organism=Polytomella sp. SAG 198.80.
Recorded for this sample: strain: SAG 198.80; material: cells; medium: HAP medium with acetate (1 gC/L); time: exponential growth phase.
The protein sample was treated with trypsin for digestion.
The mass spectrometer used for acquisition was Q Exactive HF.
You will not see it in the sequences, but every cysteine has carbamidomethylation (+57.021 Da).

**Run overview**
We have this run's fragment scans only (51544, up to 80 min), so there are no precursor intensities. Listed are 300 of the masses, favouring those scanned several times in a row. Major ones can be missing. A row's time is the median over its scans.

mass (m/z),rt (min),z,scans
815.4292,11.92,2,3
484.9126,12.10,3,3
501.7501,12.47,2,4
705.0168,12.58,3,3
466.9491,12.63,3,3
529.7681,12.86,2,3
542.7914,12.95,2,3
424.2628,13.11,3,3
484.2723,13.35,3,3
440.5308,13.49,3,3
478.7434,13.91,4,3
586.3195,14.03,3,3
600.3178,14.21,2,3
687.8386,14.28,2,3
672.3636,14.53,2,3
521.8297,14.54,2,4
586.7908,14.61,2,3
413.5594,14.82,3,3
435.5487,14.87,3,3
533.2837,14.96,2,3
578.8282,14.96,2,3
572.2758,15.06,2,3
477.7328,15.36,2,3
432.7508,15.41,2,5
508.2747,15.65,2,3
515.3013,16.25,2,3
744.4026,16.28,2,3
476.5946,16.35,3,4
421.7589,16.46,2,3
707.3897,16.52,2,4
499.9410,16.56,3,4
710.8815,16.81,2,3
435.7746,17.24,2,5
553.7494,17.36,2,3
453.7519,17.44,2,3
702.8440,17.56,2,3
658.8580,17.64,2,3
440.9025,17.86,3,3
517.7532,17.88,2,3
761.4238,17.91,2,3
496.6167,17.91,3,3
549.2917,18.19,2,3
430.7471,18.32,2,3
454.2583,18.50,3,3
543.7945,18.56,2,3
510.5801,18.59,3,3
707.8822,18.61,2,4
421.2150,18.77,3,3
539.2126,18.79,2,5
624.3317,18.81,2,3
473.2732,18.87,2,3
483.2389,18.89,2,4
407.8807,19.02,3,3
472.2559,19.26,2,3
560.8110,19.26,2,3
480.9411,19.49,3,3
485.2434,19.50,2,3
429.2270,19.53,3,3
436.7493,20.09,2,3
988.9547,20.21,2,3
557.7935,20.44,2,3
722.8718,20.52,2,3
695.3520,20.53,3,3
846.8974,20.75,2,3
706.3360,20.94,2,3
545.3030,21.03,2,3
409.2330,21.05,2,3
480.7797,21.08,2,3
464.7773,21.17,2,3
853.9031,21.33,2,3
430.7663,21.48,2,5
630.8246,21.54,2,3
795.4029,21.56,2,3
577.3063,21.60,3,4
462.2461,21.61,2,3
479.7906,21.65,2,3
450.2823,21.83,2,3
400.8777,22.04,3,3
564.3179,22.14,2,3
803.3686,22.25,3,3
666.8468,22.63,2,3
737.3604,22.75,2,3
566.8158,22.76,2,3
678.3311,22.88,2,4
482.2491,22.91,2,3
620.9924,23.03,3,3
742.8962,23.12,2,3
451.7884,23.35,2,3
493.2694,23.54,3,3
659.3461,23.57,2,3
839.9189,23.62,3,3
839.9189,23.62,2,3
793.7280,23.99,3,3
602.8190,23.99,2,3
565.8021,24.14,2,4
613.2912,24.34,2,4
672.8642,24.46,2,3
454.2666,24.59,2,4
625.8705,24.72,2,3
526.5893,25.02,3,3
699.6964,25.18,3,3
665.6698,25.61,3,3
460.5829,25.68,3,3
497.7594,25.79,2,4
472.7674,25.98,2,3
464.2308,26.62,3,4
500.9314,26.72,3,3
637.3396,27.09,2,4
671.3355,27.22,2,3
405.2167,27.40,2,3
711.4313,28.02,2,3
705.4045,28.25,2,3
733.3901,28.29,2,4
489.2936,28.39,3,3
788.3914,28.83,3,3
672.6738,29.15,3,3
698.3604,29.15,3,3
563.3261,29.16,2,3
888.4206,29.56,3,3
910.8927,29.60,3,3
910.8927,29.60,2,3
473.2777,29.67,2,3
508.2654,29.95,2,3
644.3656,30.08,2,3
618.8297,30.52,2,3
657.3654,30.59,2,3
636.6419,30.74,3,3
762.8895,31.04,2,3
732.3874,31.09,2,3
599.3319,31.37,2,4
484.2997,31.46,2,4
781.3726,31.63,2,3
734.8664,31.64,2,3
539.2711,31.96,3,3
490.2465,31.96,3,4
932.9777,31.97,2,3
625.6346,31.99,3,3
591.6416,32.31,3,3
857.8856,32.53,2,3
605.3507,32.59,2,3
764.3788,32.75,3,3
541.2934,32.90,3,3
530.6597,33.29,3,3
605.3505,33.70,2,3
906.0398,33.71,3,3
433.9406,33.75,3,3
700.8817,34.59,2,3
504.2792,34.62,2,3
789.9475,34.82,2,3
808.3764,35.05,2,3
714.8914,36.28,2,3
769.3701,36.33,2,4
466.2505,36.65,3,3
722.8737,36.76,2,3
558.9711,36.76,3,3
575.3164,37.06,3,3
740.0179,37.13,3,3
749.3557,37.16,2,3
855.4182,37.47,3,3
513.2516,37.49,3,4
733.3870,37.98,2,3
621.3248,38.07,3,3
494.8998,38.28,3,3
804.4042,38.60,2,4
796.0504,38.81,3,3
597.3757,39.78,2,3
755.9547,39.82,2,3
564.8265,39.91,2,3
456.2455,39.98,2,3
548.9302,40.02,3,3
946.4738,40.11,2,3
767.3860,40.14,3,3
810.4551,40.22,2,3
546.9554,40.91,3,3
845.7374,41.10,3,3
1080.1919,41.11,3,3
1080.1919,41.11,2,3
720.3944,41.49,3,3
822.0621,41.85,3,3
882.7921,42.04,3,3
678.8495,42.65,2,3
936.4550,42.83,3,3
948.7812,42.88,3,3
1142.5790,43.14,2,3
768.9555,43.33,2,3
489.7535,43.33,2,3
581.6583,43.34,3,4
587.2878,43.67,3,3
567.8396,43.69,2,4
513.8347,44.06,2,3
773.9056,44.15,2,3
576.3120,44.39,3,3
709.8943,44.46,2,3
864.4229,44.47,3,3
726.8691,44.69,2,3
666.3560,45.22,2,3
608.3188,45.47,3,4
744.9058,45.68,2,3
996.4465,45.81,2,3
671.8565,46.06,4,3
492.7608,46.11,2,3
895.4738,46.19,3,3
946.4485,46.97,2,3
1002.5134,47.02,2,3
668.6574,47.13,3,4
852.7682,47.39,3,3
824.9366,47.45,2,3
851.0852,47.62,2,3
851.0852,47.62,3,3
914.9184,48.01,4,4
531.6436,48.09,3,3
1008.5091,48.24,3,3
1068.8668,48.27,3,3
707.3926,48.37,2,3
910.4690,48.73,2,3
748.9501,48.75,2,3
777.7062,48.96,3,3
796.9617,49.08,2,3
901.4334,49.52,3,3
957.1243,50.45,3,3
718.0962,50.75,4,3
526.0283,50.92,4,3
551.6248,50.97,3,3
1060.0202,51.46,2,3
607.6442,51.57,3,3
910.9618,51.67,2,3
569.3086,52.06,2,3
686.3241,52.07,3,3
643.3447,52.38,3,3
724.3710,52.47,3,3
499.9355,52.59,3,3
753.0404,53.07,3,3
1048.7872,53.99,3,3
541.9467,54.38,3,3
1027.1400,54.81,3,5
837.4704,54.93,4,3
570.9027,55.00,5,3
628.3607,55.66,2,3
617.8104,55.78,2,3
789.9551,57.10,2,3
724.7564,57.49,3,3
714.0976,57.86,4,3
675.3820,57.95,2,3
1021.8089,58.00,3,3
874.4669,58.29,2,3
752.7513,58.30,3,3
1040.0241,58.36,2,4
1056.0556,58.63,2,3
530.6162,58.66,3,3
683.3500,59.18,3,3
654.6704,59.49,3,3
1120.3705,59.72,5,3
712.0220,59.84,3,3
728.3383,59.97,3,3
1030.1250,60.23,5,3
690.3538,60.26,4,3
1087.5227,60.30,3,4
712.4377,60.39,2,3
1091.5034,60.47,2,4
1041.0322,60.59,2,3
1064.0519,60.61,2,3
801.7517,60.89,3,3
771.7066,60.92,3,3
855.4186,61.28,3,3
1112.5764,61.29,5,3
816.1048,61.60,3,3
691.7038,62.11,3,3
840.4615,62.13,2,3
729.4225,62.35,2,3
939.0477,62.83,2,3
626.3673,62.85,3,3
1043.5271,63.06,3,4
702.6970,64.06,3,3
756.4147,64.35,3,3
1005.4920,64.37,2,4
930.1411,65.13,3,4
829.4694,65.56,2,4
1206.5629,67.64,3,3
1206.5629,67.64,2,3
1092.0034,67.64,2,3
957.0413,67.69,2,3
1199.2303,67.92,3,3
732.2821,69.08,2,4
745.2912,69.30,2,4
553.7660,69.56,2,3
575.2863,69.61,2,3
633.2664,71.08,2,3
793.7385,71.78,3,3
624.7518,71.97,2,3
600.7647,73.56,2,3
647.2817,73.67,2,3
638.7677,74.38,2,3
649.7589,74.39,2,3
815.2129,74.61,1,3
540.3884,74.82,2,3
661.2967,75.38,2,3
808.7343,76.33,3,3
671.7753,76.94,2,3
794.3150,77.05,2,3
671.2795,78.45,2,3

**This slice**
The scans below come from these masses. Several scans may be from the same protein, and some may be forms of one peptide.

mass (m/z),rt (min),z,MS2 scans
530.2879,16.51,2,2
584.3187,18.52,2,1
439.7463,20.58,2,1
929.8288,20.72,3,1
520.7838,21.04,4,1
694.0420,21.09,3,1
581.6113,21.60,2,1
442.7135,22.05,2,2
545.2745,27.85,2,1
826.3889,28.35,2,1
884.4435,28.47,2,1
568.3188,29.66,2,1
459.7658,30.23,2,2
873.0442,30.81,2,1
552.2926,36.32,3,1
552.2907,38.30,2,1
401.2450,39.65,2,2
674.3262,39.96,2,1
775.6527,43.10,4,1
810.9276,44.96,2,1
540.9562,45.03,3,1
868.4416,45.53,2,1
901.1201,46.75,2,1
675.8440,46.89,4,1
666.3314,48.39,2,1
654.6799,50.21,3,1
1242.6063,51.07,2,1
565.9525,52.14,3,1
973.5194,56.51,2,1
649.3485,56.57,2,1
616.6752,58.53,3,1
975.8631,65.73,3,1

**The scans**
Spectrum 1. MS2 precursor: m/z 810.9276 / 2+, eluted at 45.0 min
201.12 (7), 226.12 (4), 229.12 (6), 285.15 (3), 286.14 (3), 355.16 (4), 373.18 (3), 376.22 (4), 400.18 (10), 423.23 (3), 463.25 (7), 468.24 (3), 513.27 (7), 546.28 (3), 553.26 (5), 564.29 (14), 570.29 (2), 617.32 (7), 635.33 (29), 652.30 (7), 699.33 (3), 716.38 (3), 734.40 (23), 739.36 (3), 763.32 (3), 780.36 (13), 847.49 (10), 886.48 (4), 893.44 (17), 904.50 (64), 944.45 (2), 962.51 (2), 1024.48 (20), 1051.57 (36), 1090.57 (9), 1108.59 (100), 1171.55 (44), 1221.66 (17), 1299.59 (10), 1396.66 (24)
Assignment: DLGNLGFGLVATSGTAK (very strong)
Source protein: Carbamoyl phosphate synthase arginine-specific large chain, chloroplastic (PPAR00522_LOCUS9383, A0A7S0YCQ4, Polytomella parva)
Ions assigned:
mz,ion
1108.59,y12
904.50,y10
1051.57,y11
635.33,y7
734.40,y8
564.29,y6
400.18,b4
847.49,y9
1090.57,y12-H2O
463.25,y5
201.12,a2
617.32,y7-H2O
513.27,b5
229.12,b2
553.26,b6-NH3
376.22,y4
716.38,y8-H2O
285.15,internal LGN
286.14,b3
546.28,y6-H2O
570.29,b6

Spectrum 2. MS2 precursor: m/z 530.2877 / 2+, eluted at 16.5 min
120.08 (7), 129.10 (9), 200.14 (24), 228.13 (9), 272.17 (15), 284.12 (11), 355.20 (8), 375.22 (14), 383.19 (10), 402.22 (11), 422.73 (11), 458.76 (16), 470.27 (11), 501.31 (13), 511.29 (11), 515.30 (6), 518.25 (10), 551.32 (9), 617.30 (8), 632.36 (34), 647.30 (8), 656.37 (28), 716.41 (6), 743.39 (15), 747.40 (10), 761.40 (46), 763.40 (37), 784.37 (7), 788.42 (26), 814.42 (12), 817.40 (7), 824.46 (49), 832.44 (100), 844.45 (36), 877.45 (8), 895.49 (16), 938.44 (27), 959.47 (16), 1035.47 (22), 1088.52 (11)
Assignment: NLAETGVLDK (strong)
Source protein: Carbamoyl phosphate synthase arginine-specific large chain, chloroplastic (PPAR00522_LOCUS9383, A0A7S0YCQ4, Polytomella parva)
Ions assigned:
mz,ion
832.44,y8
761.40,y7
632.36,y6
200.14,a2
743.39,y7-H2O
375.22,y3
129.10,y1-H2O
228.13,b2

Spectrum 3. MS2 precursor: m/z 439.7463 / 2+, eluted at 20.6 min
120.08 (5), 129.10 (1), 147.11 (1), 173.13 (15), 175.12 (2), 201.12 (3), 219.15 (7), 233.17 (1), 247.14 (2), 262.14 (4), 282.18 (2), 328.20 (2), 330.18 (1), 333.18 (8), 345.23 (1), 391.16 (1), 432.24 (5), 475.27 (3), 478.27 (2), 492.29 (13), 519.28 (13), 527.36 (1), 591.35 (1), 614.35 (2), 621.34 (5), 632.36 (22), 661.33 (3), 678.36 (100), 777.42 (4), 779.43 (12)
Assignment: VFLSVADK (strong)
Source protein: Carbamoyl phosphate synthase arginine-specific large chain, chloroplastic (PPAR00522_LOCUS9383, A0A7S0YCQ4, Polytomella parva)
Ions assigned:
mz,ion
632.36,y6
519.28,y5
779.43,y7
333.18,y3
219.15,a2
120.08,immonium F
432.24,y4
262.14,y2
247.14,b2
614.35,y6-H2O
147.11,y1
129.10,y1-H2O
Likely also present: TVGEFGLR/2 at m/z 439.74, with y1 175.12, b2 201.12, y3 345.23, y4 492.29, y5 621.34, y6 678.36, y7 777.42

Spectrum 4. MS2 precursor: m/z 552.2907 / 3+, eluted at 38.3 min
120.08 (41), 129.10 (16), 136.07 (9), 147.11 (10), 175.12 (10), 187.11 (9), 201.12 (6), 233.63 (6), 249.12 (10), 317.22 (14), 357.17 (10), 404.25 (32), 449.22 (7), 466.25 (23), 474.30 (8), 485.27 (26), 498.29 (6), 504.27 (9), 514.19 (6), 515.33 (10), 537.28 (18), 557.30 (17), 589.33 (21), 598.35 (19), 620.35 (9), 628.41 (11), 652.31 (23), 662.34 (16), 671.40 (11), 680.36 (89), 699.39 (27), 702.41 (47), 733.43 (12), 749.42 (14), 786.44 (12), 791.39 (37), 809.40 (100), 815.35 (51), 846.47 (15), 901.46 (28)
Assignment: KLNELTFEEFSGLK (very strong)
Source protein: Carbamoyl phosphate synthase arginine-specific large chain, chloroplastic (PPAR00522_LOCUS9383, A0A7S0YCQ4, Polytomella parva)
Ions assigned:
mz,ion
809.40,y7
680.36,y6
120.08,immonium F
791.39,y7-H2O
404.25,y4
699.39,b6
485.27,b4
598.35,b5
129.10,y1-H2O
662.34,y6-H2O
846.47,b7
317.22,y3
671.40,a6
147.11,y1
249.12,internal TF
357.17,internal LNE

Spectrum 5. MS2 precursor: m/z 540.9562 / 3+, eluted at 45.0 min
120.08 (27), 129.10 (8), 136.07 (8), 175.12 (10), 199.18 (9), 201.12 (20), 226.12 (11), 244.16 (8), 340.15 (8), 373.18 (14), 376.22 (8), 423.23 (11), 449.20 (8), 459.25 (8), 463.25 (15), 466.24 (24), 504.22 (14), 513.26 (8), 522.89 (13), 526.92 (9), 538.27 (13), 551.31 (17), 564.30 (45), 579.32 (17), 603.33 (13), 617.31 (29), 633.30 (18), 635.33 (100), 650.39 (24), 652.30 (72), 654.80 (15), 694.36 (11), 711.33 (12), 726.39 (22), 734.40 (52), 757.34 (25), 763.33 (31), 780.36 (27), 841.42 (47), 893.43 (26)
The same neutral mass as scan 1, in a different charge state and at about the same time. Shared peaks include that scan's y4, y5, y6, y7 and y8.
Assignment: DLGNLGFGLVATSGTAK (strong)
Source protein: Carbamoyl phosphate synthase arginine-specific large chain, chloroplastic (PPAR00522_LOCUS9383, A0A7S0YCQ4, Polytomella parva)
Ions assigned:
mz,ion
635.33,y7
734.40,y8
564.30,y6
120.08,immonium F
201.12,a2
463.25,y5
376.22,y4
129.10,y1-H2O

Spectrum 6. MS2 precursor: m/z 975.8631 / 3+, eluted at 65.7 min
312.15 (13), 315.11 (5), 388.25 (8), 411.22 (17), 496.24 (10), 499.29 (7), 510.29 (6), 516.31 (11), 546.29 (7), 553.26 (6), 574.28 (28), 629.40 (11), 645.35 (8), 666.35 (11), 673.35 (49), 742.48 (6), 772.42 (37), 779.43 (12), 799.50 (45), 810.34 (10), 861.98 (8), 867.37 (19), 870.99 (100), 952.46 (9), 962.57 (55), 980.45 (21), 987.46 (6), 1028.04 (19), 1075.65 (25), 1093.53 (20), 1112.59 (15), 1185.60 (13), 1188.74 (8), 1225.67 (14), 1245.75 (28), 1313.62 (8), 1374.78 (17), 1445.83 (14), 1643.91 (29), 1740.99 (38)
Assignment: VVPVDVYVPGCPPTAEGLLYGLLQLQK (very strong)
Source protein: NADH:ubiquinone oxidoreductase-like 20kDa subunit domain-containing protein (PPAR00522_LOCUS14610, A0A7S0V8A9, Polytomella parva)
Ions assigned:
mz,ion
870.99,y16 2+
962.57,y8
673.35,internal PVDVYV
799.50,y7
1740.99,y16
772.42,b7
574.28,internal PVDVY
1245.75,y11
1075.65,y9
1028.04,y19 2+
1374.78,y12
411.22,internal VPVD
1445.83,y13
1185.60,b11
312.15,internal PVD
516.31,y4
629.40,y5
496.24,internal PPTAE
388.25,y3
861.98,y16-H2O 2+
1188.74,y10
499.29,y4-NH3
510.29,b5
553.26,internal PPTAEG
742.48,y6
315.11,internal PGC

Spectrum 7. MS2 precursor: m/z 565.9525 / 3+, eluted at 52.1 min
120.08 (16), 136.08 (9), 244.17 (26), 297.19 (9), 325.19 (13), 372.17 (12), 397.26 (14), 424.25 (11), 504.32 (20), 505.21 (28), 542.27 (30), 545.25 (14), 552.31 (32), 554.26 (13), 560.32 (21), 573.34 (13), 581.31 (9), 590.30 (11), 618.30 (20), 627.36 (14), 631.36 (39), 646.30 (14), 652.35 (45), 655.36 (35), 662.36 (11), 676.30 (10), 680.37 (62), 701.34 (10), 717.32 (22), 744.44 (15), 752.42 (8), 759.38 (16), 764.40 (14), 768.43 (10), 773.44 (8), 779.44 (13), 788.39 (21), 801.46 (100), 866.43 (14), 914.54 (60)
Assignment: DKFYYIDVFNFPK (moderate)
Source protein: Uncharacterized protein (PPAR00522_LOCUS1231, A0A7S0UJZ4, Polytomella parva), if the peptide is right
Ions assigned:
mz,ion
652.35,y5
244.17,y2
717.32,b5
120.08,immonium F
866.43,y7
554.26,b4
136.08,immonium Y

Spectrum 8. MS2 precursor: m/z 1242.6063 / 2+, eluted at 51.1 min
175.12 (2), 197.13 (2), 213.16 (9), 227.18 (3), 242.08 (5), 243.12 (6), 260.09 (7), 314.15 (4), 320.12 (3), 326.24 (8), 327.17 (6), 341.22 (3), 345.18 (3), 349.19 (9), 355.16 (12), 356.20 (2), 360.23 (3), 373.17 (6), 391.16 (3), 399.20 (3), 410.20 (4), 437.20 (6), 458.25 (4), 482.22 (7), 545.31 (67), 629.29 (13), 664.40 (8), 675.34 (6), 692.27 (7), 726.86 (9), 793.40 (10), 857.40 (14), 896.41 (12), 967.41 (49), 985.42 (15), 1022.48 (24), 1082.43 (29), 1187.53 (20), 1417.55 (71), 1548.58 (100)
Assignment: IVILNQAMEDGLTNDDIFSM[Oxidation]TK (strong)
Source protein: Carbamoyl phosphate synthase arginine-specific large chain, chloroplastic (PPAR00522_LOCUS9383, A0A7S0YCQ4, Polytomella parva)
Ions assigned:
mz,ion
1022.48,y9-CH4SO
1187.53,y10
857.40,y7
629.29,y5
213.16,b2
664.40,b6-NH3
326.24,b3
482.22,y4

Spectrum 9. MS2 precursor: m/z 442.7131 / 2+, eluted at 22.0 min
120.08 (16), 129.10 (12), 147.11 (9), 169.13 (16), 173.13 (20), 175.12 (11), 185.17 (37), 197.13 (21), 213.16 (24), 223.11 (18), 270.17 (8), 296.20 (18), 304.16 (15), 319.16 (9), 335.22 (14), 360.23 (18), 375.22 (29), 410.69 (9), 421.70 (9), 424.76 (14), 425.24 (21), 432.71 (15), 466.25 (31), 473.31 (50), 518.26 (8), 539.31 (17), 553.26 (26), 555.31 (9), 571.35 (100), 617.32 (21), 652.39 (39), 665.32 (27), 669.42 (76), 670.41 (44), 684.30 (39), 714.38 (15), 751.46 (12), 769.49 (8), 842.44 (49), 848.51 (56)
Assignment: SLMSFGDK (strong)
Source protein: acetate--CoA ligase (PPAR00522_LOCUS4459, A0A7S0UP38, Polytomella parva)
Ions assigned:
mz,ion
684.30,y6
553.26,y5
173.13,a2
120.08,immonium F
129.10,y1-H2O
147.11,y1
319.16,y3

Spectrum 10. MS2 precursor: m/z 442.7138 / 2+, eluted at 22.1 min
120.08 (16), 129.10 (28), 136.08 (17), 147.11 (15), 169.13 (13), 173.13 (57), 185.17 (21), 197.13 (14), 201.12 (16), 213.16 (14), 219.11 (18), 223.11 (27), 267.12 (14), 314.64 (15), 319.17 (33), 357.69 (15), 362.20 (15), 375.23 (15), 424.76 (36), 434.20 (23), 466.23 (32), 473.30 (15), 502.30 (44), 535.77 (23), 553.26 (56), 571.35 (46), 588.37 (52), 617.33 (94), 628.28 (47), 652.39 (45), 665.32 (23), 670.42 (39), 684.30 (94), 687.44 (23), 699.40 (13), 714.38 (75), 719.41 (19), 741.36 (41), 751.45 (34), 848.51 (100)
The same precursor as scan 9 and at about the same time. Shared peaks include that scan's y1, y3, y5 and y6.
Assignment: SLMSFGDK (very strong)
Source protein: acetate--CoA ligase (PPAR00522_LOCUS4459, A0A7S0UP38, Polytomella parva)
Ions assigned:
mz,ion
684.30,y6
173.13,a2
553.26,y5
319.17,y3
466.23,y4
129.10,y1-H2O
434.20,prec-NH3 2+
201.12,b2
120.08,immonium F
147.11,y1

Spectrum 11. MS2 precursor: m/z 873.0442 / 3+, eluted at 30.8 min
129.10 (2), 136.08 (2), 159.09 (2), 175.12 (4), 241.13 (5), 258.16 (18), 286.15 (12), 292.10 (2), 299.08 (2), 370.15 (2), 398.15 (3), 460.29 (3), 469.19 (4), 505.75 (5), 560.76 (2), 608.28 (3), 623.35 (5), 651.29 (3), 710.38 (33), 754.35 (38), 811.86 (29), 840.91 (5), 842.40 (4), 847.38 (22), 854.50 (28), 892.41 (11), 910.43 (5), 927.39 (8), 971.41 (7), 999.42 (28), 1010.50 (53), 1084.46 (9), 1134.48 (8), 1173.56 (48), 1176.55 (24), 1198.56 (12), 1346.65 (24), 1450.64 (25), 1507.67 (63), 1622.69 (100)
Assignment: WVVSM[Oxidation]GSCAN[Deamidated]GGGYYHYSYSVVR selected as M+1 (strong)
Source protein: NADH:ubiquinone oxidoreductase-like 20kDa subunit domain-containing protein (PPAR00522_LOCUS14610, A0A7S0V8A9, Polytomella parva)
Ions assigned:
mz,ion
1507.67,y13
1010.50,y8
1173.56,y9
754.35,y13 2+
710.38,y6
811.86,y14 2+
999.42,y18 2+
847.38,y15 2+
258.16,a2
286.15,b2
927.39,y16 2+
623.35,y5
505.75,y8 2+
175.12,y1
460.29,y4
159.09,immonium W
136.08,immonium Y
292.10,internal SM[Oxidation]G

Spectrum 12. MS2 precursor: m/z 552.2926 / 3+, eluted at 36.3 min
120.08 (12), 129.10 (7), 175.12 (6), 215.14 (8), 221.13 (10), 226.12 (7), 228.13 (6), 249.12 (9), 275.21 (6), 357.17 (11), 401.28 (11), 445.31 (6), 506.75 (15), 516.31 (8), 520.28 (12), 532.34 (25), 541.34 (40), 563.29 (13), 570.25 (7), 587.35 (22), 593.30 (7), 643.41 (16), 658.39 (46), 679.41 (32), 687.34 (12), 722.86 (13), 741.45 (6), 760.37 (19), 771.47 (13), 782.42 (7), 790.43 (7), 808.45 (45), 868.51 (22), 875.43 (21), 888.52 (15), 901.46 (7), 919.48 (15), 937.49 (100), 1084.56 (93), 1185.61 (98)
Assignment: LNELTFEEFSGLKK (very strong)
Source protein: Carbamoyl phosphate synthase arginine-specific large chain, chloroplastic (PPAR00522_LOCUS9383, A0A7S0YCQ4, Polytomella parva)
Ions assigned:
mz,ion
937.49,y8
1185.61,y10
1084.56,y9
808.45,y7
679.41,y6
532.34,y5
919.48,y8-H2O
120.08,immonium F
357.17,b3
221.13,internal TF-CO
249.12,internal TF
215.14,internal LT
790.43,y7-H2O
129.10,y1-H2O
593.30,y10 2+
445.31,y4
275.21,y2
228.13,b2

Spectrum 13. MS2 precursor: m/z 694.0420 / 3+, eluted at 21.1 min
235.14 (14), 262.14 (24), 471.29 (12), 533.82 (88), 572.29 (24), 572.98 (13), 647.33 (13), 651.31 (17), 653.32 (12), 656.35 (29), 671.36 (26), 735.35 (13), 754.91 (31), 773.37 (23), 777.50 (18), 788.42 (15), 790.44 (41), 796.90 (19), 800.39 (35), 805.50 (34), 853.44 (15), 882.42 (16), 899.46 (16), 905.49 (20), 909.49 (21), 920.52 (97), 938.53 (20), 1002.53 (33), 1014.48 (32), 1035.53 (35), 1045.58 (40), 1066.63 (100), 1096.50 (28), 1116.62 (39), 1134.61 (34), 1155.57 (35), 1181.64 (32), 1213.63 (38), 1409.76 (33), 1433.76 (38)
Assignment: YVTHAVEVDPERPVLIDK (very strong)
Source protein: Carbamoyl phosphate synthase arginine-specific large chain, chloroplastic (PPAR00522_LOCUS9383, A0A7S0YCQ4, Polytomella parva)
Ions assigned:
mz,ion
1066.63,y9
533.82,y9 2+
790.44,y14 2+
800.39,b7
1409.76,y12
1181.64,y10
1014.48,b9
754.91,y13 2+
671.36,b6
262.14,y2
572.29,b5
909.49,y16 2+
796.90,b14 2+
899.46,b8
853.44,b15 2+
235.14,a2
572.98,y15 3+

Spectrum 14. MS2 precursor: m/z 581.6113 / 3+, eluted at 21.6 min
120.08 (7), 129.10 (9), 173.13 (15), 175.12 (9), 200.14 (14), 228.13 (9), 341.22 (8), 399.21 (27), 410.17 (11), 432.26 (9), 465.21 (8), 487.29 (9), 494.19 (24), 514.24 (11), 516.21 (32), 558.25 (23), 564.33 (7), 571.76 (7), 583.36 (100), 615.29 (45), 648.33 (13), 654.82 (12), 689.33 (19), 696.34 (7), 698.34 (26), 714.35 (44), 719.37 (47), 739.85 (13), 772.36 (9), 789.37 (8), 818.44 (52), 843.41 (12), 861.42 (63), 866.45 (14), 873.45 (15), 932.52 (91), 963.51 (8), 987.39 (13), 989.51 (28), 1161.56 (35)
Assignment: SLM[Oxidation]SFGDKFVTDHSR (very strong)
Source protein: acetate--CoA ligase (PPAR00522_LOCUS4459, A0A7S0UP38, Polytomella parva)
Ions assigned:
mz,ion
861.42,y7
615.29,y5
714.35,y6
1161.56,y10
989.51,y8
399.21,y3
698.34,y12 2+
689.33,y12-H2O 2+
173.13,a2
843.41,y7-H2O
654.82,y11 2+
514.24,y4
175.12,y1
696.34,y6-H2O
120.08,immonium F

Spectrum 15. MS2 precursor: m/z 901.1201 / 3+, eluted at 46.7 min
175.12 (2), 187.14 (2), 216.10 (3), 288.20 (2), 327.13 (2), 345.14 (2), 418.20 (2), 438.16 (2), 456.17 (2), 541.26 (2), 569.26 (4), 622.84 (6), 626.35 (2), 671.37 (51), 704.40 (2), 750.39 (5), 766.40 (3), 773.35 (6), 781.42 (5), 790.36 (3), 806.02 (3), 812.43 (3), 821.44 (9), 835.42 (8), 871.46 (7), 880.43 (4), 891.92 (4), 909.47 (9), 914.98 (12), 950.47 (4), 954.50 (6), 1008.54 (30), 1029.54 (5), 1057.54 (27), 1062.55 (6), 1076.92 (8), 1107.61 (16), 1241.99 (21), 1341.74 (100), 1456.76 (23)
Assignment: EESQLGDISTLADPHVVQHLIENR selected as M+1 (very strong)
Source protein: acetate--CoA ligase (PPAR00522_LOCUS4459, A0A7S0UP38, Polytomella parva)
Ions assigned:
mz,ion
1341.74,y11
671.37,y11 2+
1008.54,y8
1057.54,y19 2+
1456.76,y12
1107.61,y9
914.98,y16 2+
909.47,y7
871.46,y15 2+
622.84,y10 2+
781.42,y6
569.26,b5-H2O
812.43,y14-NH3 2+
216.10,internal SQ
626.35,y5-H2O
175.12,y1
456.17,b4-H2O
418.20,y3

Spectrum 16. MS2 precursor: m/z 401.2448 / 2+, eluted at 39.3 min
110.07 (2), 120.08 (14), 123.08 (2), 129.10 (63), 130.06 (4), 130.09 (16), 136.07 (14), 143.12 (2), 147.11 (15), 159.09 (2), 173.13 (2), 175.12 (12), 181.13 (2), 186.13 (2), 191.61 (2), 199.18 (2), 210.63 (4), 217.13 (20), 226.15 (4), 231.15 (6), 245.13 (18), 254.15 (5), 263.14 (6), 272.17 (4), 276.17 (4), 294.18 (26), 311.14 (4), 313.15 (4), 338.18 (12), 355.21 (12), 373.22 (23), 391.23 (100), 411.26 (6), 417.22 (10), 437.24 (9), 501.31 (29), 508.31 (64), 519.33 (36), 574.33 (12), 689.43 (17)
Assignment: not identified

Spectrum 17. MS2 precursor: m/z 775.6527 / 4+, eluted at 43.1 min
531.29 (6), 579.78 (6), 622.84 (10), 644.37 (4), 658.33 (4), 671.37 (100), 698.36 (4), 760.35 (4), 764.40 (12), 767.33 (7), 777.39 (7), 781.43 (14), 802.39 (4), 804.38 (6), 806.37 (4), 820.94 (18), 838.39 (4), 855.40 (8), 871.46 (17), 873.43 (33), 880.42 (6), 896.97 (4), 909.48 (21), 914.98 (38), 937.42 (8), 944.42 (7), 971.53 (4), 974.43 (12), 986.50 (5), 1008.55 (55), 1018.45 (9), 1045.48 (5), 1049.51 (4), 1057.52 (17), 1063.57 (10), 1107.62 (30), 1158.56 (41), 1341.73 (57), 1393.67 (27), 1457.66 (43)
Assignment: IASKEESQLGDISTLADPHVVQHLIENR (very strong)
Source protein: acetate--CoA ligase (PPAR00522_LOCUS4459, A0A7S0UP38, Polytomella parva)
Ions assigned:
mz,ion
671.37,y11 2+
1341.73,y11
1008.55,y8
1158.56,b11
914.98,y16 2+
873.43,b8
1107.62,y9
909.48,y7
820.94,y14 2+
871.46,y15 2+
781.43,y6
764.40,y13 2+
622.84,y10 2+
855.40,b8-H2O
579.78,b11 2+
531.29,y4
986.50,b9
971.53,y17 2+
658.33,b6
644.37,y5

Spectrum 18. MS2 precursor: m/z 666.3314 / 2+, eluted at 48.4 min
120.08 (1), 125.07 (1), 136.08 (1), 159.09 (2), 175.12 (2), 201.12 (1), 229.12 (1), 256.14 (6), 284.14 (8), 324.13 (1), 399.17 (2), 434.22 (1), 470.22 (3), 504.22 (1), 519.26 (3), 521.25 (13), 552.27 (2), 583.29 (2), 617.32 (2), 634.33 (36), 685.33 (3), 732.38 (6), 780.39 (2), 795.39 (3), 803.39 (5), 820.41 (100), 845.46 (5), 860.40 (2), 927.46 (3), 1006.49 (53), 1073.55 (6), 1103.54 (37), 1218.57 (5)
Assignment: IDPWWLSQMR (very strong)
Source protein: Carbamoyl phosphate synthase arginine-specific large chain, chloroplastic (PPAR00522_LOCUS9383, A0A7S0YCQ4, Polytomella parva)
Ions assigned:
mz,ion
820.41,y6
1006.49,y7
1103.54,y8
634.33,y5
521.25,y4
284.14,internal PW
256.14,internal PW-CO
1218.57,y9
803.39,y6-NH3
470.22,internal PWW
159.09,immonium W
552.27,y8 2+
399.17,internal DPW
175.12,y1
201.12,a2
434.22,y3
229.12,b2
504.22,y4-NH3

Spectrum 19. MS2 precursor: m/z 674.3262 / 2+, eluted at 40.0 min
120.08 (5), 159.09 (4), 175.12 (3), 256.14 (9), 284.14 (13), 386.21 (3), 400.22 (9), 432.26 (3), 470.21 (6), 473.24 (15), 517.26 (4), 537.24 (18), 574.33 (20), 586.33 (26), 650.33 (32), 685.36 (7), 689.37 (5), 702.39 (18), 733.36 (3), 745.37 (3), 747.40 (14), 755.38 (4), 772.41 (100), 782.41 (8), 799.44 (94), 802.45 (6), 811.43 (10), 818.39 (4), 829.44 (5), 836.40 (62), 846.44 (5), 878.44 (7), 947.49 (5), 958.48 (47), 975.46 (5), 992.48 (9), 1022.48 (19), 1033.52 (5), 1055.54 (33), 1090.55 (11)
Compared with scan 18, the neutral mass is about 15.99 Da heavier. Shared peaks include that scan's y1. Moved by the same mass: scan 18's y4 to 537.24, y5 to 650.33, y6 to 836.40, y7 to 1022.48.
Assignment: IDPWWLSQM[Oxidation]R (very strong)
Source protein: Carbamoyl phosphate synthase arginine-specific large chain, chloroplastic (PPAR00522_LOCUS9383, A0A7S0YCQ4, Polytomella parva)
Ions assigned:
mz,ion
772.41,y6-CH4SO
836.40,y6
958.48,y7-CH4SO
1055.54,y8-CH4SO
650.33,y5
586.33,y5-CH4SO
1022.48,y7
537.24,y4
470.21,internal PWW
159.09,immonium W
818.39,y6-H2O
175.12,y1
386.21,y3-CH4SO

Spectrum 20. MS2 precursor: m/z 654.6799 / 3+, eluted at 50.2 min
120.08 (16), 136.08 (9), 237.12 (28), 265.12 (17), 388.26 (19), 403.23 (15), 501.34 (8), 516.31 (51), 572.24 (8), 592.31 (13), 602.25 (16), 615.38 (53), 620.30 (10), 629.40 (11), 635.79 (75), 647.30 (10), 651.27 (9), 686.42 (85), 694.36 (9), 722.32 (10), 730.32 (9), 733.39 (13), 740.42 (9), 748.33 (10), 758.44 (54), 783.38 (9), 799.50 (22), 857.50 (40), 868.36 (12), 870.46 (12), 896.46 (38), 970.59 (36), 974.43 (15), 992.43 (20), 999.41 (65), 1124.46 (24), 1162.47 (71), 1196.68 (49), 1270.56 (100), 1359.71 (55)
Assignment: TYVGPM[Oxidation]TPELVEQILQK (very strong)
Source protein: Carbamoyl phosphate synthase arginine-specific large chain, chloroplastic (PPAR00522_LOCUS9383, A0A7S0YCQ4, Polytomella parva)
Ions assigned:
mz,ion
758.44,y6
1196.68,y10
857.50,y7
970.59,y8
237.12,a2
992.43,b9
388.26,y3
265.12,b2
974.43,b9-H2O
629.40,y5
748.33,b7-H2O
136.08,immonium Y
740.42,y6-H2O
501.34,y4
572.24,internal PM[Oxidation]TPE

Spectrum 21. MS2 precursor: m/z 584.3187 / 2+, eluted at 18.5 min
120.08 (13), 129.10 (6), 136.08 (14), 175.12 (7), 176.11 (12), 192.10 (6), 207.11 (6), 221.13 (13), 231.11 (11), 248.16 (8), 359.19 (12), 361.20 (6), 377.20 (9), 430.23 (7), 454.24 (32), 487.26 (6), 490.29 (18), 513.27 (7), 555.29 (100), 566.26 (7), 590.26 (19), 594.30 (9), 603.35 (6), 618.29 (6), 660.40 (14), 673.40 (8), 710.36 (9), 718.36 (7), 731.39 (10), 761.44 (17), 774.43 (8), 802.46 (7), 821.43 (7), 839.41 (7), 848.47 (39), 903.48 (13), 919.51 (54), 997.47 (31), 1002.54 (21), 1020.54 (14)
Assignment: FTASTGIIETK (very strong)
Source protein: Uncharacterized protein (PPAR00522_LOCUS1231, A0A7S0UJZ4, Polytomella parva)
Ions assigned:
mz,ion
919.51,y9
848.47,y8
1002.54,y10-H2O
490.29,y4
761.44,y7
660.40,y6
1020.54,y10
120.08,immonium F
221.13,a2
359.19,y3-H2O
231.11,b2-H2O
377.20,y3
248.16,y2
129.10,y1-H2O

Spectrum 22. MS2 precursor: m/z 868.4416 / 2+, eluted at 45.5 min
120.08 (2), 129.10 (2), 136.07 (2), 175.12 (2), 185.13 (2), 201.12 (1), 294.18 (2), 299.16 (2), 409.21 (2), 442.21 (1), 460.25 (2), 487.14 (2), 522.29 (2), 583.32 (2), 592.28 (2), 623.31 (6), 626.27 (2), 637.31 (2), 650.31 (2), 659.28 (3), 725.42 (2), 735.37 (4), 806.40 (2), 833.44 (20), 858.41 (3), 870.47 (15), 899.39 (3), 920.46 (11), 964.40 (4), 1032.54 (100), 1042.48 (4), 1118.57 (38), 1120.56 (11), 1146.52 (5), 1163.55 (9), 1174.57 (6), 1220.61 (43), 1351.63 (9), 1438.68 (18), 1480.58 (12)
Assignment: LALSMGMPTVTTVAGMR (strong)
Source protein: Carbamoyl phosphate synthase arginine-specific large chain, chloroplastic (PPAR00522_LOCUS9383, A0A7S0YCQ4, Polytomella parva)
Ions assigned:
mz,ion
1032.54,y10
1220.61,y12
1438.68,y14
1351.63,y13
735.37,y7
175.12,y1
185.13,b2
201.12,internal LS

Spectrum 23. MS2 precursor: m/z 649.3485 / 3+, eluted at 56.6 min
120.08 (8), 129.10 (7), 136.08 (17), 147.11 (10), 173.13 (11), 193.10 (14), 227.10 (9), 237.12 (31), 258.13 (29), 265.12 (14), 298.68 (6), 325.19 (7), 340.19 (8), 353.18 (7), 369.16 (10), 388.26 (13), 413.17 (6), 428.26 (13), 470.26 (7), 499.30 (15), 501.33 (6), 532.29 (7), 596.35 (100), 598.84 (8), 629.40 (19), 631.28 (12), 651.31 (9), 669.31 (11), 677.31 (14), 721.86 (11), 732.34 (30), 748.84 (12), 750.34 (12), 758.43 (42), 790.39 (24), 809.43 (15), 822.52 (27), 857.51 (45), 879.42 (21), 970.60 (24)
Relative to scan 20, this peptide measures about 15.99 Da lighter. Recurring here: scan 20's b2, y3, y4, y5, y6, y7 and y8.
Assignment: TYVGPMTPELVEQILQK (very strong)
Source protein: Carbamoyl phosphate synthase arginine-specific large chain, chloroplastic (PPAR00522_LOCUS9383, A0A7S0YCQ4, Polytomella parva)
Ions assigned:
mz,ion
857.51,y7
758.43,y6
237.12,a2
732.34,b7-H2O
970.60,y8
629.40,y5
136.08,immonium Y
265.12,b2
388.26,y3
750.34,b7
147.11,y1
340.19,internal PEL
598.84,y10 2+
129.10,y1-H2O
501.33,y4

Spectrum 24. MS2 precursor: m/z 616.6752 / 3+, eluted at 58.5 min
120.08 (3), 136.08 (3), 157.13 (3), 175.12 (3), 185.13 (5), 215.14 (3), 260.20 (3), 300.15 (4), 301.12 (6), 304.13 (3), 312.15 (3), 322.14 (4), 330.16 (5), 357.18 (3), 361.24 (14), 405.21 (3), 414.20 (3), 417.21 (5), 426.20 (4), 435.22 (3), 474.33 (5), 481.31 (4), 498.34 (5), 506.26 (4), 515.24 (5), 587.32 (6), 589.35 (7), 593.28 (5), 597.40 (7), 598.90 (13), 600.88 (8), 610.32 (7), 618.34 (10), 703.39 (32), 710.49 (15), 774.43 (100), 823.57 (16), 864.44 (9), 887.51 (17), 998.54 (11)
Assignment: LAVGYTLDQIANDITLK (very strong)
Source protein: Carbamoyl phosphate synthase arginine-specific large chain, chloroplastic (PPAR00522_LOCUS9383, A0A7S0YCQ4, Polytomella parva)
Ions assigned:
mz,ion
774.43,y7
703.39,y6
887.51,y8
361.24,y3
998.54,y9-NH3
589.35,y5
587.32,b6-H2O
474.33,y4
185.13,b2
330.16,internal TLD
322.14,internal GYT
260.20,y2
157.13,a2
304.13,internal GYT-H2O
357.18,internal LDQ
136.08,immonium Y
414.20,internal IAND
215.14,internal TL
312.15,internal TLD-H2O

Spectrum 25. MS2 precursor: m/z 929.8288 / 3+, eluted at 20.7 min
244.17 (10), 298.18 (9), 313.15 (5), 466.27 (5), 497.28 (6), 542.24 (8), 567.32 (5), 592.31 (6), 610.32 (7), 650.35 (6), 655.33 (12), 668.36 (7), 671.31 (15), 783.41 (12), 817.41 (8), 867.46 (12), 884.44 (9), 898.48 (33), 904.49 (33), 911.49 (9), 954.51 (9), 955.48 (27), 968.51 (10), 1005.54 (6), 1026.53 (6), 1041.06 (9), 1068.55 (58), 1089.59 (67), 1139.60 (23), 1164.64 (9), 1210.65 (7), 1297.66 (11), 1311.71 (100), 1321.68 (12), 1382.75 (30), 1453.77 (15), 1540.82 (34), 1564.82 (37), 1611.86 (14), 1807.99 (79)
Assignment: GSPAPVTPATTPVASAAPSTKPAACAAIPK (strong)
Source protein: Uncharacterized protein (PPAR00522_LOCUS8951, A0A7S0UYQ6, Polytomella parva)
Ions assigned:
mz,ion
1311.71,y13
1807.99,y19
1089.59,y23 2+
1540.82,y16
898.48,y9
904.49,y19 2+
1382.75,y14
1453.77,y15
1611.86,y17
244.17,y2
298.18,internal PVT
1041.06,y22 2+
542.24,internal PAACAA
610.32,b7
1005.54,y21 2+
497.28,internal PVASAA
592.31,b7-H2O
567.32,internal PVTPAT
313.15,b4
466.27,internal PAPVT

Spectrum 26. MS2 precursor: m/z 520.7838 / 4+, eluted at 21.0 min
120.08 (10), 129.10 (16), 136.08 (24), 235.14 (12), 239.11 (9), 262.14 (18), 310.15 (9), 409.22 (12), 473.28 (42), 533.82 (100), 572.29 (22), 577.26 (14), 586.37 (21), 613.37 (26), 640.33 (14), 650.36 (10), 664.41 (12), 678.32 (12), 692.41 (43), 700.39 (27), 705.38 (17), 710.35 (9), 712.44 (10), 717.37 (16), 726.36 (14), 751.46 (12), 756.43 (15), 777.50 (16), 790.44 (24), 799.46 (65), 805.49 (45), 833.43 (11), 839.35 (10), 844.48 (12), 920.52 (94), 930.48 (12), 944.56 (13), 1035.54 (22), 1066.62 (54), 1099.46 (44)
The same neutral mass as scan 13, at another charge and at about the same time. Recurring here: that scan's b5, y2, y9, y9 2+ and y14 2+.
Assignment: YVTHAVEVDPERPVLIDK (strong)
Source protein: Carbamoyl phosphate synthase arginine-specific large chain, chloroplastic (PPAR00522_LOCUS9383, A0A7S0YCQ4, Polytomella parva)
Ions assigned:
mz,ion
533.82,y9 2+
1066.62,y9
692.41,internal PERPVL
790.44,y14 2+
136.08,immonium Y
572.29,b5
262.14,y2
705.38,y12 2+
129.10,y1-H2O
235.14,a2
409.22,internal VTHA
310.15,internal THA

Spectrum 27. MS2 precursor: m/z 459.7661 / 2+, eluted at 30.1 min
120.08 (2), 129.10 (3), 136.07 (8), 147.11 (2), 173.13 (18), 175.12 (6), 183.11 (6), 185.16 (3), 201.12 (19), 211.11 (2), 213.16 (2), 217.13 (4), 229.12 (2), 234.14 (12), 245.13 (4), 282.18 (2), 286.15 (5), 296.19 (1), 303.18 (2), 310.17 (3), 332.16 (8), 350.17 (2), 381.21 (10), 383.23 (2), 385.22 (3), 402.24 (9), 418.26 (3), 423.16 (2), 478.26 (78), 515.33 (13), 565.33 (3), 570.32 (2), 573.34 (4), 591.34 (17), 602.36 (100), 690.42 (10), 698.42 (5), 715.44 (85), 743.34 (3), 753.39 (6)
Assignment: EVVLPFSK (very strong)
Source protein: Carbamoyl phosphate synthase arginine-specific large chain, chloroplastic (PPAR00522_LOCUS9383, A0A7S0YCQ4, Polytomella parva)
Ions assigned:
mz,ion
478.26,y4
201.12,a2
591.34,y5
234.14,y2
381.21,y3
690.42,y6
332.16,internal PFS
573.34,y5-H2O
129.10,y1-H2O
310.17,b3-H2O
229.12,b2
147.11,y1
120.08,immonium F
211.11,b2-H2O

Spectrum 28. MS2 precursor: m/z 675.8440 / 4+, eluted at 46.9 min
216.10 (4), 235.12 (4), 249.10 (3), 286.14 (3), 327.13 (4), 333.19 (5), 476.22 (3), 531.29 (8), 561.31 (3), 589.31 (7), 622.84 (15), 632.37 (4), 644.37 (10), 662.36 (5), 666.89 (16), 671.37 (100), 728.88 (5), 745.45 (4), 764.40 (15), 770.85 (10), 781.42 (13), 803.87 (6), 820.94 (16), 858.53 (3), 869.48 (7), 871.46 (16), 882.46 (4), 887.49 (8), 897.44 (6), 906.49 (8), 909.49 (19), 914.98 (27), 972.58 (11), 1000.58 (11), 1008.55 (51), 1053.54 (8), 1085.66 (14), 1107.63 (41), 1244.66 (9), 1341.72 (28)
Relative to scan 17, this peptide measures about 399.23 Da lighter. The peaks in common include that scan's y9, y10 2+, y11, y11 2+, y13 2+, y14 2+, y15 2+ and y16 2+.
Assignment: EESQLGDISTLADPHVVQHLIENR (very strong)
Source protein: acetate--CoA ligase (PPAR00522_LOCUS4459, A0A7S0UP38, Polytomella parva)
Ions assigned:
mz,ion
671.37,y11 2+
1008.55,y8
1107.63,y9
1341.72,y11
914.98,y16 2+
909.49,y7
871.46,y15 2+
820.94,y14 2+
764.40,y13 2+
622.84,y10 2+
781.42,y6
644.37,y5
1244.66,y10
531.29,y4
662.36,y11-H2O 2+
728.88,y12 2+
235.12,internal PH
216.10,internal SQ
286.14,internal LGD
561.31,internal PHVVQ

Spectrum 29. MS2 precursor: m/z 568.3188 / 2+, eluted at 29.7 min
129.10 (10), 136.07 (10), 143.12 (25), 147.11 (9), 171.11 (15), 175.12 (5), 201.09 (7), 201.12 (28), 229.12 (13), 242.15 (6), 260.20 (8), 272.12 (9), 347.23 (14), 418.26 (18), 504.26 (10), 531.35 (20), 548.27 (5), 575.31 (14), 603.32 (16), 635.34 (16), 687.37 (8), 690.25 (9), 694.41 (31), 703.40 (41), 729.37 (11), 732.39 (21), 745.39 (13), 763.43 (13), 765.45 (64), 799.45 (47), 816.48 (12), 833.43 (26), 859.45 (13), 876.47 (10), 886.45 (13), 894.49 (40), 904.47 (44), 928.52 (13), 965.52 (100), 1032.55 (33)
Assignment: AVAEAYLASLK (very strong)
Source protein: Uncharacterized protein (PPAR00522_LOCUS8951, A0A7S0UYQ6, Polytomella parva)
Ions assigned:
mz,ion
965.52,y9
765.45,y7
894.49,y8
694.41,y6
201.12,internal SL
143.12,a2
531.35,y5
418.26,y4
171.11,b2
347.23,y3
876.47,y8-H2O
129.10,y1-H2O
136.07,immonium Y
147.11,y1
272.12,internal AEA
260.20,y2
201.09,internal AE
242.15,b3

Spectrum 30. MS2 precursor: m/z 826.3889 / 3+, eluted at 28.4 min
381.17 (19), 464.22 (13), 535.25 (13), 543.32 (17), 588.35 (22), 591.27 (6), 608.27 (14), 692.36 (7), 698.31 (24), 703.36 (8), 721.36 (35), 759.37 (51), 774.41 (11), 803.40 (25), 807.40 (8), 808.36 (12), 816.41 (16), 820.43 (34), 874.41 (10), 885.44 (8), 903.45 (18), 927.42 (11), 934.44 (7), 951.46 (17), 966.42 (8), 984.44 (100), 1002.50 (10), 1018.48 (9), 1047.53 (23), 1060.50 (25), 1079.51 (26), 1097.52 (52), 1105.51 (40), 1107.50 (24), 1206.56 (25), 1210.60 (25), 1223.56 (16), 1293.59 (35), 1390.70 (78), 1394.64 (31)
Assignment: NHEINLVMMTSTSDEADLRDGK selected as M+1 (very strong)
Source protein: Carbamoyl phosphate synthase arginine-specific large chain, chloroplastic (PPAR00522_LOCUS9383, A0A7S0YCQ4, Polytomella parva)
Ions assigned:
mz,ion
1105.51,y10
1293.59,y12
721.36,b6
820.43,b7
1394.64,y13
1079.51,b19 2+
1206.56,y11
803.40,b7-NH3
588.35,y5
903.45,y8
951.46,b8
608.27,b5
774.41,y7
1018.48,y9
885.44,y8-H2O
703.36,b6-H2O
934.44,b8-NH3

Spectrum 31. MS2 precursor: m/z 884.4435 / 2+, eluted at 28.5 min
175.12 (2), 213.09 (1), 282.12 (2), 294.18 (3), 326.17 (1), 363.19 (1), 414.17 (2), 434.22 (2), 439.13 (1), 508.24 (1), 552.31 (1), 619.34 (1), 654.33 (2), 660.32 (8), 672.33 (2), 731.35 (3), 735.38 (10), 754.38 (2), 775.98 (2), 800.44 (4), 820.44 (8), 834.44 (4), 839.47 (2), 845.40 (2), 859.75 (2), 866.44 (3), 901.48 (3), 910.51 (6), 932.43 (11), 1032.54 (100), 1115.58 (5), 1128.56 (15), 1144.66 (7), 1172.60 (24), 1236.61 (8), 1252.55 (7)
Relative to scan 22, the neutral mass is about 32.00 Da heavier. Recurring here: that scan's y1, y7 and y10.
Assignment: LALSM[Oxidation]GM[Oxidation]PTVTTVAGMR (strong)
Source protein: Carbamoyl phosphate synthase arginine-specific large chain, chloroplastic (PPAR00522_LOCUS9383, A0A7S0YCQ4, Polytomella parva)
Ions assigned:
mz,ion
1032.54,y10
1172.60,y12-CH4SO
735.38,y7
1236.61,y12
1115.58,y11-CH4SO
834.44,y8
434.22,y4
672.33,b7-CH4SO
175.12,y1
363.19,y3
439.13,internal SM[Oxidation]GM[Oxidation]

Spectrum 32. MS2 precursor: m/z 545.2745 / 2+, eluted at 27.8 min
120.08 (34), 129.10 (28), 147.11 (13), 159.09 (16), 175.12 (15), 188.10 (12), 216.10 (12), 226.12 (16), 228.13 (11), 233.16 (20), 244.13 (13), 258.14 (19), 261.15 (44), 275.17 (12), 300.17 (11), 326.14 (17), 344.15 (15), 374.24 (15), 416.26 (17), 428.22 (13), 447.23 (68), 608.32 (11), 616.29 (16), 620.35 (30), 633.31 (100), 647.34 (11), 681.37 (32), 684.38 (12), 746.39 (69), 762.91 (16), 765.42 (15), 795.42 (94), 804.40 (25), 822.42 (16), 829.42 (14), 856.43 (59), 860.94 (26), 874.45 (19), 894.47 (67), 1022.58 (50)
Assignment: NTQLWWNK (very strong)
Source protein: NADH:ubiquinone oxidoreductase-like 20kDa subunit domain-containing protein (PPAR00522_LOCUS14610, A0A7S0V8A9, Polytomella parva)
Ions assigned:
mz,ion
633.31,y4
746.39,y5
447.23,y3
261.15,y2
129.10,y1-H2O
874.45,y6
326.14,b3-H2O
159.09,immonium W
616.29,y4-NH3
344.15,b3
147.11,y1
244.13,y2-NH3
216.10,b2
188.10,a2

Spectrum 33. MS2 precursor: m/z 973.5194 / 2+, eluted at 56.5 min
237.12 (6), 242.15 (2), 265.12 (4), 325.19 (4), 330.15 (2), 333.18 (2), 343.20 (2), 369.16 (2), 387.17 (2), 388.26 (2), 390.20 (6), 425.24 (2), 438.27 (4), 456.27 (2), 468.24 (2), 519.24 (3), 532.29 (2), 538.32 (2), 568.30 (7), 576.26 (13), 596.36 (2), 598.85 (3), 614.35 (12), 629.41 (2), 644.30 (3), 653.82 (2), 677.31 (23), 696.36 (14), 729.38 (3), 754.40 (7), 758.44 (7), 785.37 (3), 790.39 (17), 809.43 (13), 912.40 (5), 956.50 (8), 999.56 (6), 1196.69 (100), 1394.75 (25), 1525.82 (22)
Same neutral mass as scan 23, in a different charge state and at about the same time. The peaks in common include scan 23's b2, y3, y6 and y10 2+.
Assignment: TYVGPMTPELVEQILQK (strong)
Source protein: Carbamoyl phosphate synthase arginine-specific large chain, chloroplastic (PPAR00522_LOCUS9383, A0A7S0YCQ4, Polytomella parva)
Ions assigned:
mz,ion
1196.69,y10
1525.82,y13
696.36,internal PELVEQ
758.44,y6
568.30,internal PELVE
754.40,y13-H2O 2+
237.12,a2
265.12,b2
598.85,y10 2+
387.17,internal GPMT
388.26,y3
242.15,internal QI
330.15,internal PMT

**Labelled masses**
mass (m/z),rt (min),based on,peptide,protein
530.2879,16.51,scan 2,NLAETGVLDK,"Carbamoyl phosphate synthase arginine-specific large chain, chloroplastic (A0A7S0YCQ4)"
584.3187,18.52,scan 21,FTASTGIIETK,Uncharacterized protein (A0A7S0UJZ4)
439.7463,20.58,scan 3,VFLSVADK,"Carbamoyl phosphate synthase arginine-specific large chain, chloroplastic (A0A7S0YCQ4)"
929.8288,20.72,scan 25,GSPAPVTPATTPVASAAPSTKPAACAAIPK,Uncharacterized protein (A0A7S0UYQ6)
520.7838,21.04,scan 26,YVTHAVEVDPERPVLIDK,"Carbamoyl phosphate synthase arginine-specific large chain, chloroplastic (A0A7S0YCQ4)"
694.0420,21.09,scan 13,YVTHAVEVDPERPVLIDK,"Carbamoyl phosphate synthase arginine-specific large chain, chloroplastic (A0A7S0YCQ4)"
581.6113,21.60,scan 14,SLM[Oxidation]SFGDKFVTDHSR,acetate--CoA ligase (A0A7S0UP38)
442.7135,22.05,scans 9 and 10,SLMSFGDK,acetate--CoA ligase (A0A7S0UP38)
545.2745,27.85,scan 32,NTQLWWNK,NADH:ubiquinone oxidoreductase-like 20kDa subunit domain-containing protein (A0A7S0V8A9)
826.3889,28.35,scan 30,NHEINLVMMTSTSDEADLRDGK selected as M+1,"Carbamoyl phosphate synthase arginine-specific large chain, chloroplastic (A0A7S0YCQ4)"
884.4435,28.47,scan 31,LALSM[Oxidation]GM[Oxidation]PTVTTVAGMR,"Carbamoyl phosphate synthase arginine-specific large chain, chloroplastic (A0A7S0YCQ4)"
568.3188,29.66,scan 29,AVAEAYLASLK,Uncharacterized protein (A0A7S0UYQ6)
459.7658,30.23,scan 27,EVVLPFSK,"Carbamoyl phosphate synthase arginine-specific large chain, chloroplastic (A0A7S0YCQ4)"
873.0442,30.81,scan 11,WVVSM[Oxidation]GSCAN[Deamidated]GGGYYHYSYSVVR selected as M+1,NADH:ubiquinone oxidoreductase-like 20kDa subunit domain-containing protein (A0A7S0V8A9)
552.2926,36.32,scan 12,LNELTFEEFSGLKK,"Carbamoyl phosphate synthase arginine-specific large chain, chloroplastic (A0A7S0YCQ4)"
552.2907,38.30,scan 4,KLNELTFEEFSGLK,"Carbamoyl phosphate synthase arginine-specific large chain, chloroplastic (A0A7S0YCQ4)"
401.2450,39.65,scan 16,unassigned,-
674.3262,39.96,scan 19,IDPWWLSQM[Oxidation]R,"Carbamoyl phosphate synthase arginine-specific large chain, chloroplastic (A0A7S0YCQ4)"
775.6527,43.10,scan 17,IASKEESQLGDISTLADPHVVQHLIENR,acetate--CoA ligase (A0A7S0UP38)
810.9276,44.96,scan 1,DLGNLGFGLVATSGTAK,"Carbamoyl phosphate synthase arginine-specific large chain, chloroplastic (A0A7S0YCQ4)"
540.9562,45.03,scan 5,DLGNLGFGLVATSGTAK,"Carbamoyl phosphate synthase arginine-specific large chain, chloroplastic (A0A7S0YCQ4)"
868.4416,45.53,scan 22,LALSMGMPTVTTVAGMR,"Carbamoyl phosphate synthase arginine-specific large chain, chloroplastic (A0A7S0YCQ4)"
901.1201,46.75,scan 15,EESQLGDISTLADPHVVQHLIENR selected as M+1,acetate--CoA ligase (A0A7S0UP38)
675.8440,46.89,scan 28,EESQLGDISTLADPHVVQHLIENR,acetate--CoA ligase (A0A7S0UP38)
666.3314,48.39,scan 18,IDPWWLSQMR,"Carbamoyl phosphate synthase arginine-specific large chain, chloroplastic (A0A7S0YCQ4)"
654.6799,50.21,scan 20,TYVGPM[Oxidation]TPELVEQILQK,"Carbamoyl phosphate synthase arginine-specific large chain, chloroplastic (A0A7S0YCQ4)"
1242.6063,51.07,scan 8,IVILNQAMEDGLTNDDIFSM[Oxidation]TK,"Carbamoyl phosphate synthase arginine-specific large chain, chloroplastic (A0A7S0YCQ4)"
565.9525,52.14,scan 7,DKFYYIDVFNFPK (uncertain),"Uncharacterized protein (A0A7S0UJZ4), if the peptide is right"
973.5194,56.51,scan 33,TYVGPMTPELVEQILQK,"Carbamoyl phosphate synthase arginine-specific large chain, chloroplastic (A0A7S0YCQ4)"
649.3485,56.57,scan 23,TYVGPMTPELVEQILQK,"Carbamoyl phosphate synthase arginine-specific large chain, chloroplastic (A0A7S0YCQ4)"
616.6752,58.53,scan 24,LAVGYTLDQIANDITLK,"Carbamoyl phosphate synthase arginine-specific large chain, chloroplastic (A0A7S0YCQ4)"
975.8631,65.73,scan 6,VVPVDVYVPGCPPTAEGLLYGLLQLQK,NADH:ubiquinone oxidoreductase-like 20kDa subunit domain-containing protein (A0A7S0V8A9)

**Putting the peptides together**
- Scans 1, 2, 3, 4, 5, 8, 12, 13, 18, 19, 20, 22, 23, 24, 26, 27, 30, 31 and 33: 13 peptides of Carbamoyl phosphate synthase arginine-specific large chain, chloroplastic (PPAR00522_LOCUS9383, A0A7S0YCQ4, Polytomella parva). These scans cover residues 22-38, 59-68, 285-301, 393-424, 437-451, 706-723, 862-869, 915-922, 933-949, 977-998 and 1003-1019 of its 1055 residues.
- Scans 6, 11 and 32: 3 peptides of NADH:ubiquinone oxidoreductase-like 20kDa subunit domain-containing protein (PPAR00522_LOCUS14610, A0A7S0V8A9, Polytomella parva). These scans cover residues 97-119, 124-150 and 157-164 of its 164 residues.
- Scans 9, 10, 14, 15, 17 and 28: 4 peptides of acetate--CoA ligase (PPAR00522_LOCUS4459, A0A7S0UP38, Polytomella parva). These scans cover residues 9-23 and 265-292 of its 294 residues.
- Scans 25 and 29: 2 peptides of Uncharacterized protein (PPAR00522_LOCUS8951, A0A7S0UYQ6, Polytomella parva). These scans cover residues 58-98 of its 140 residues.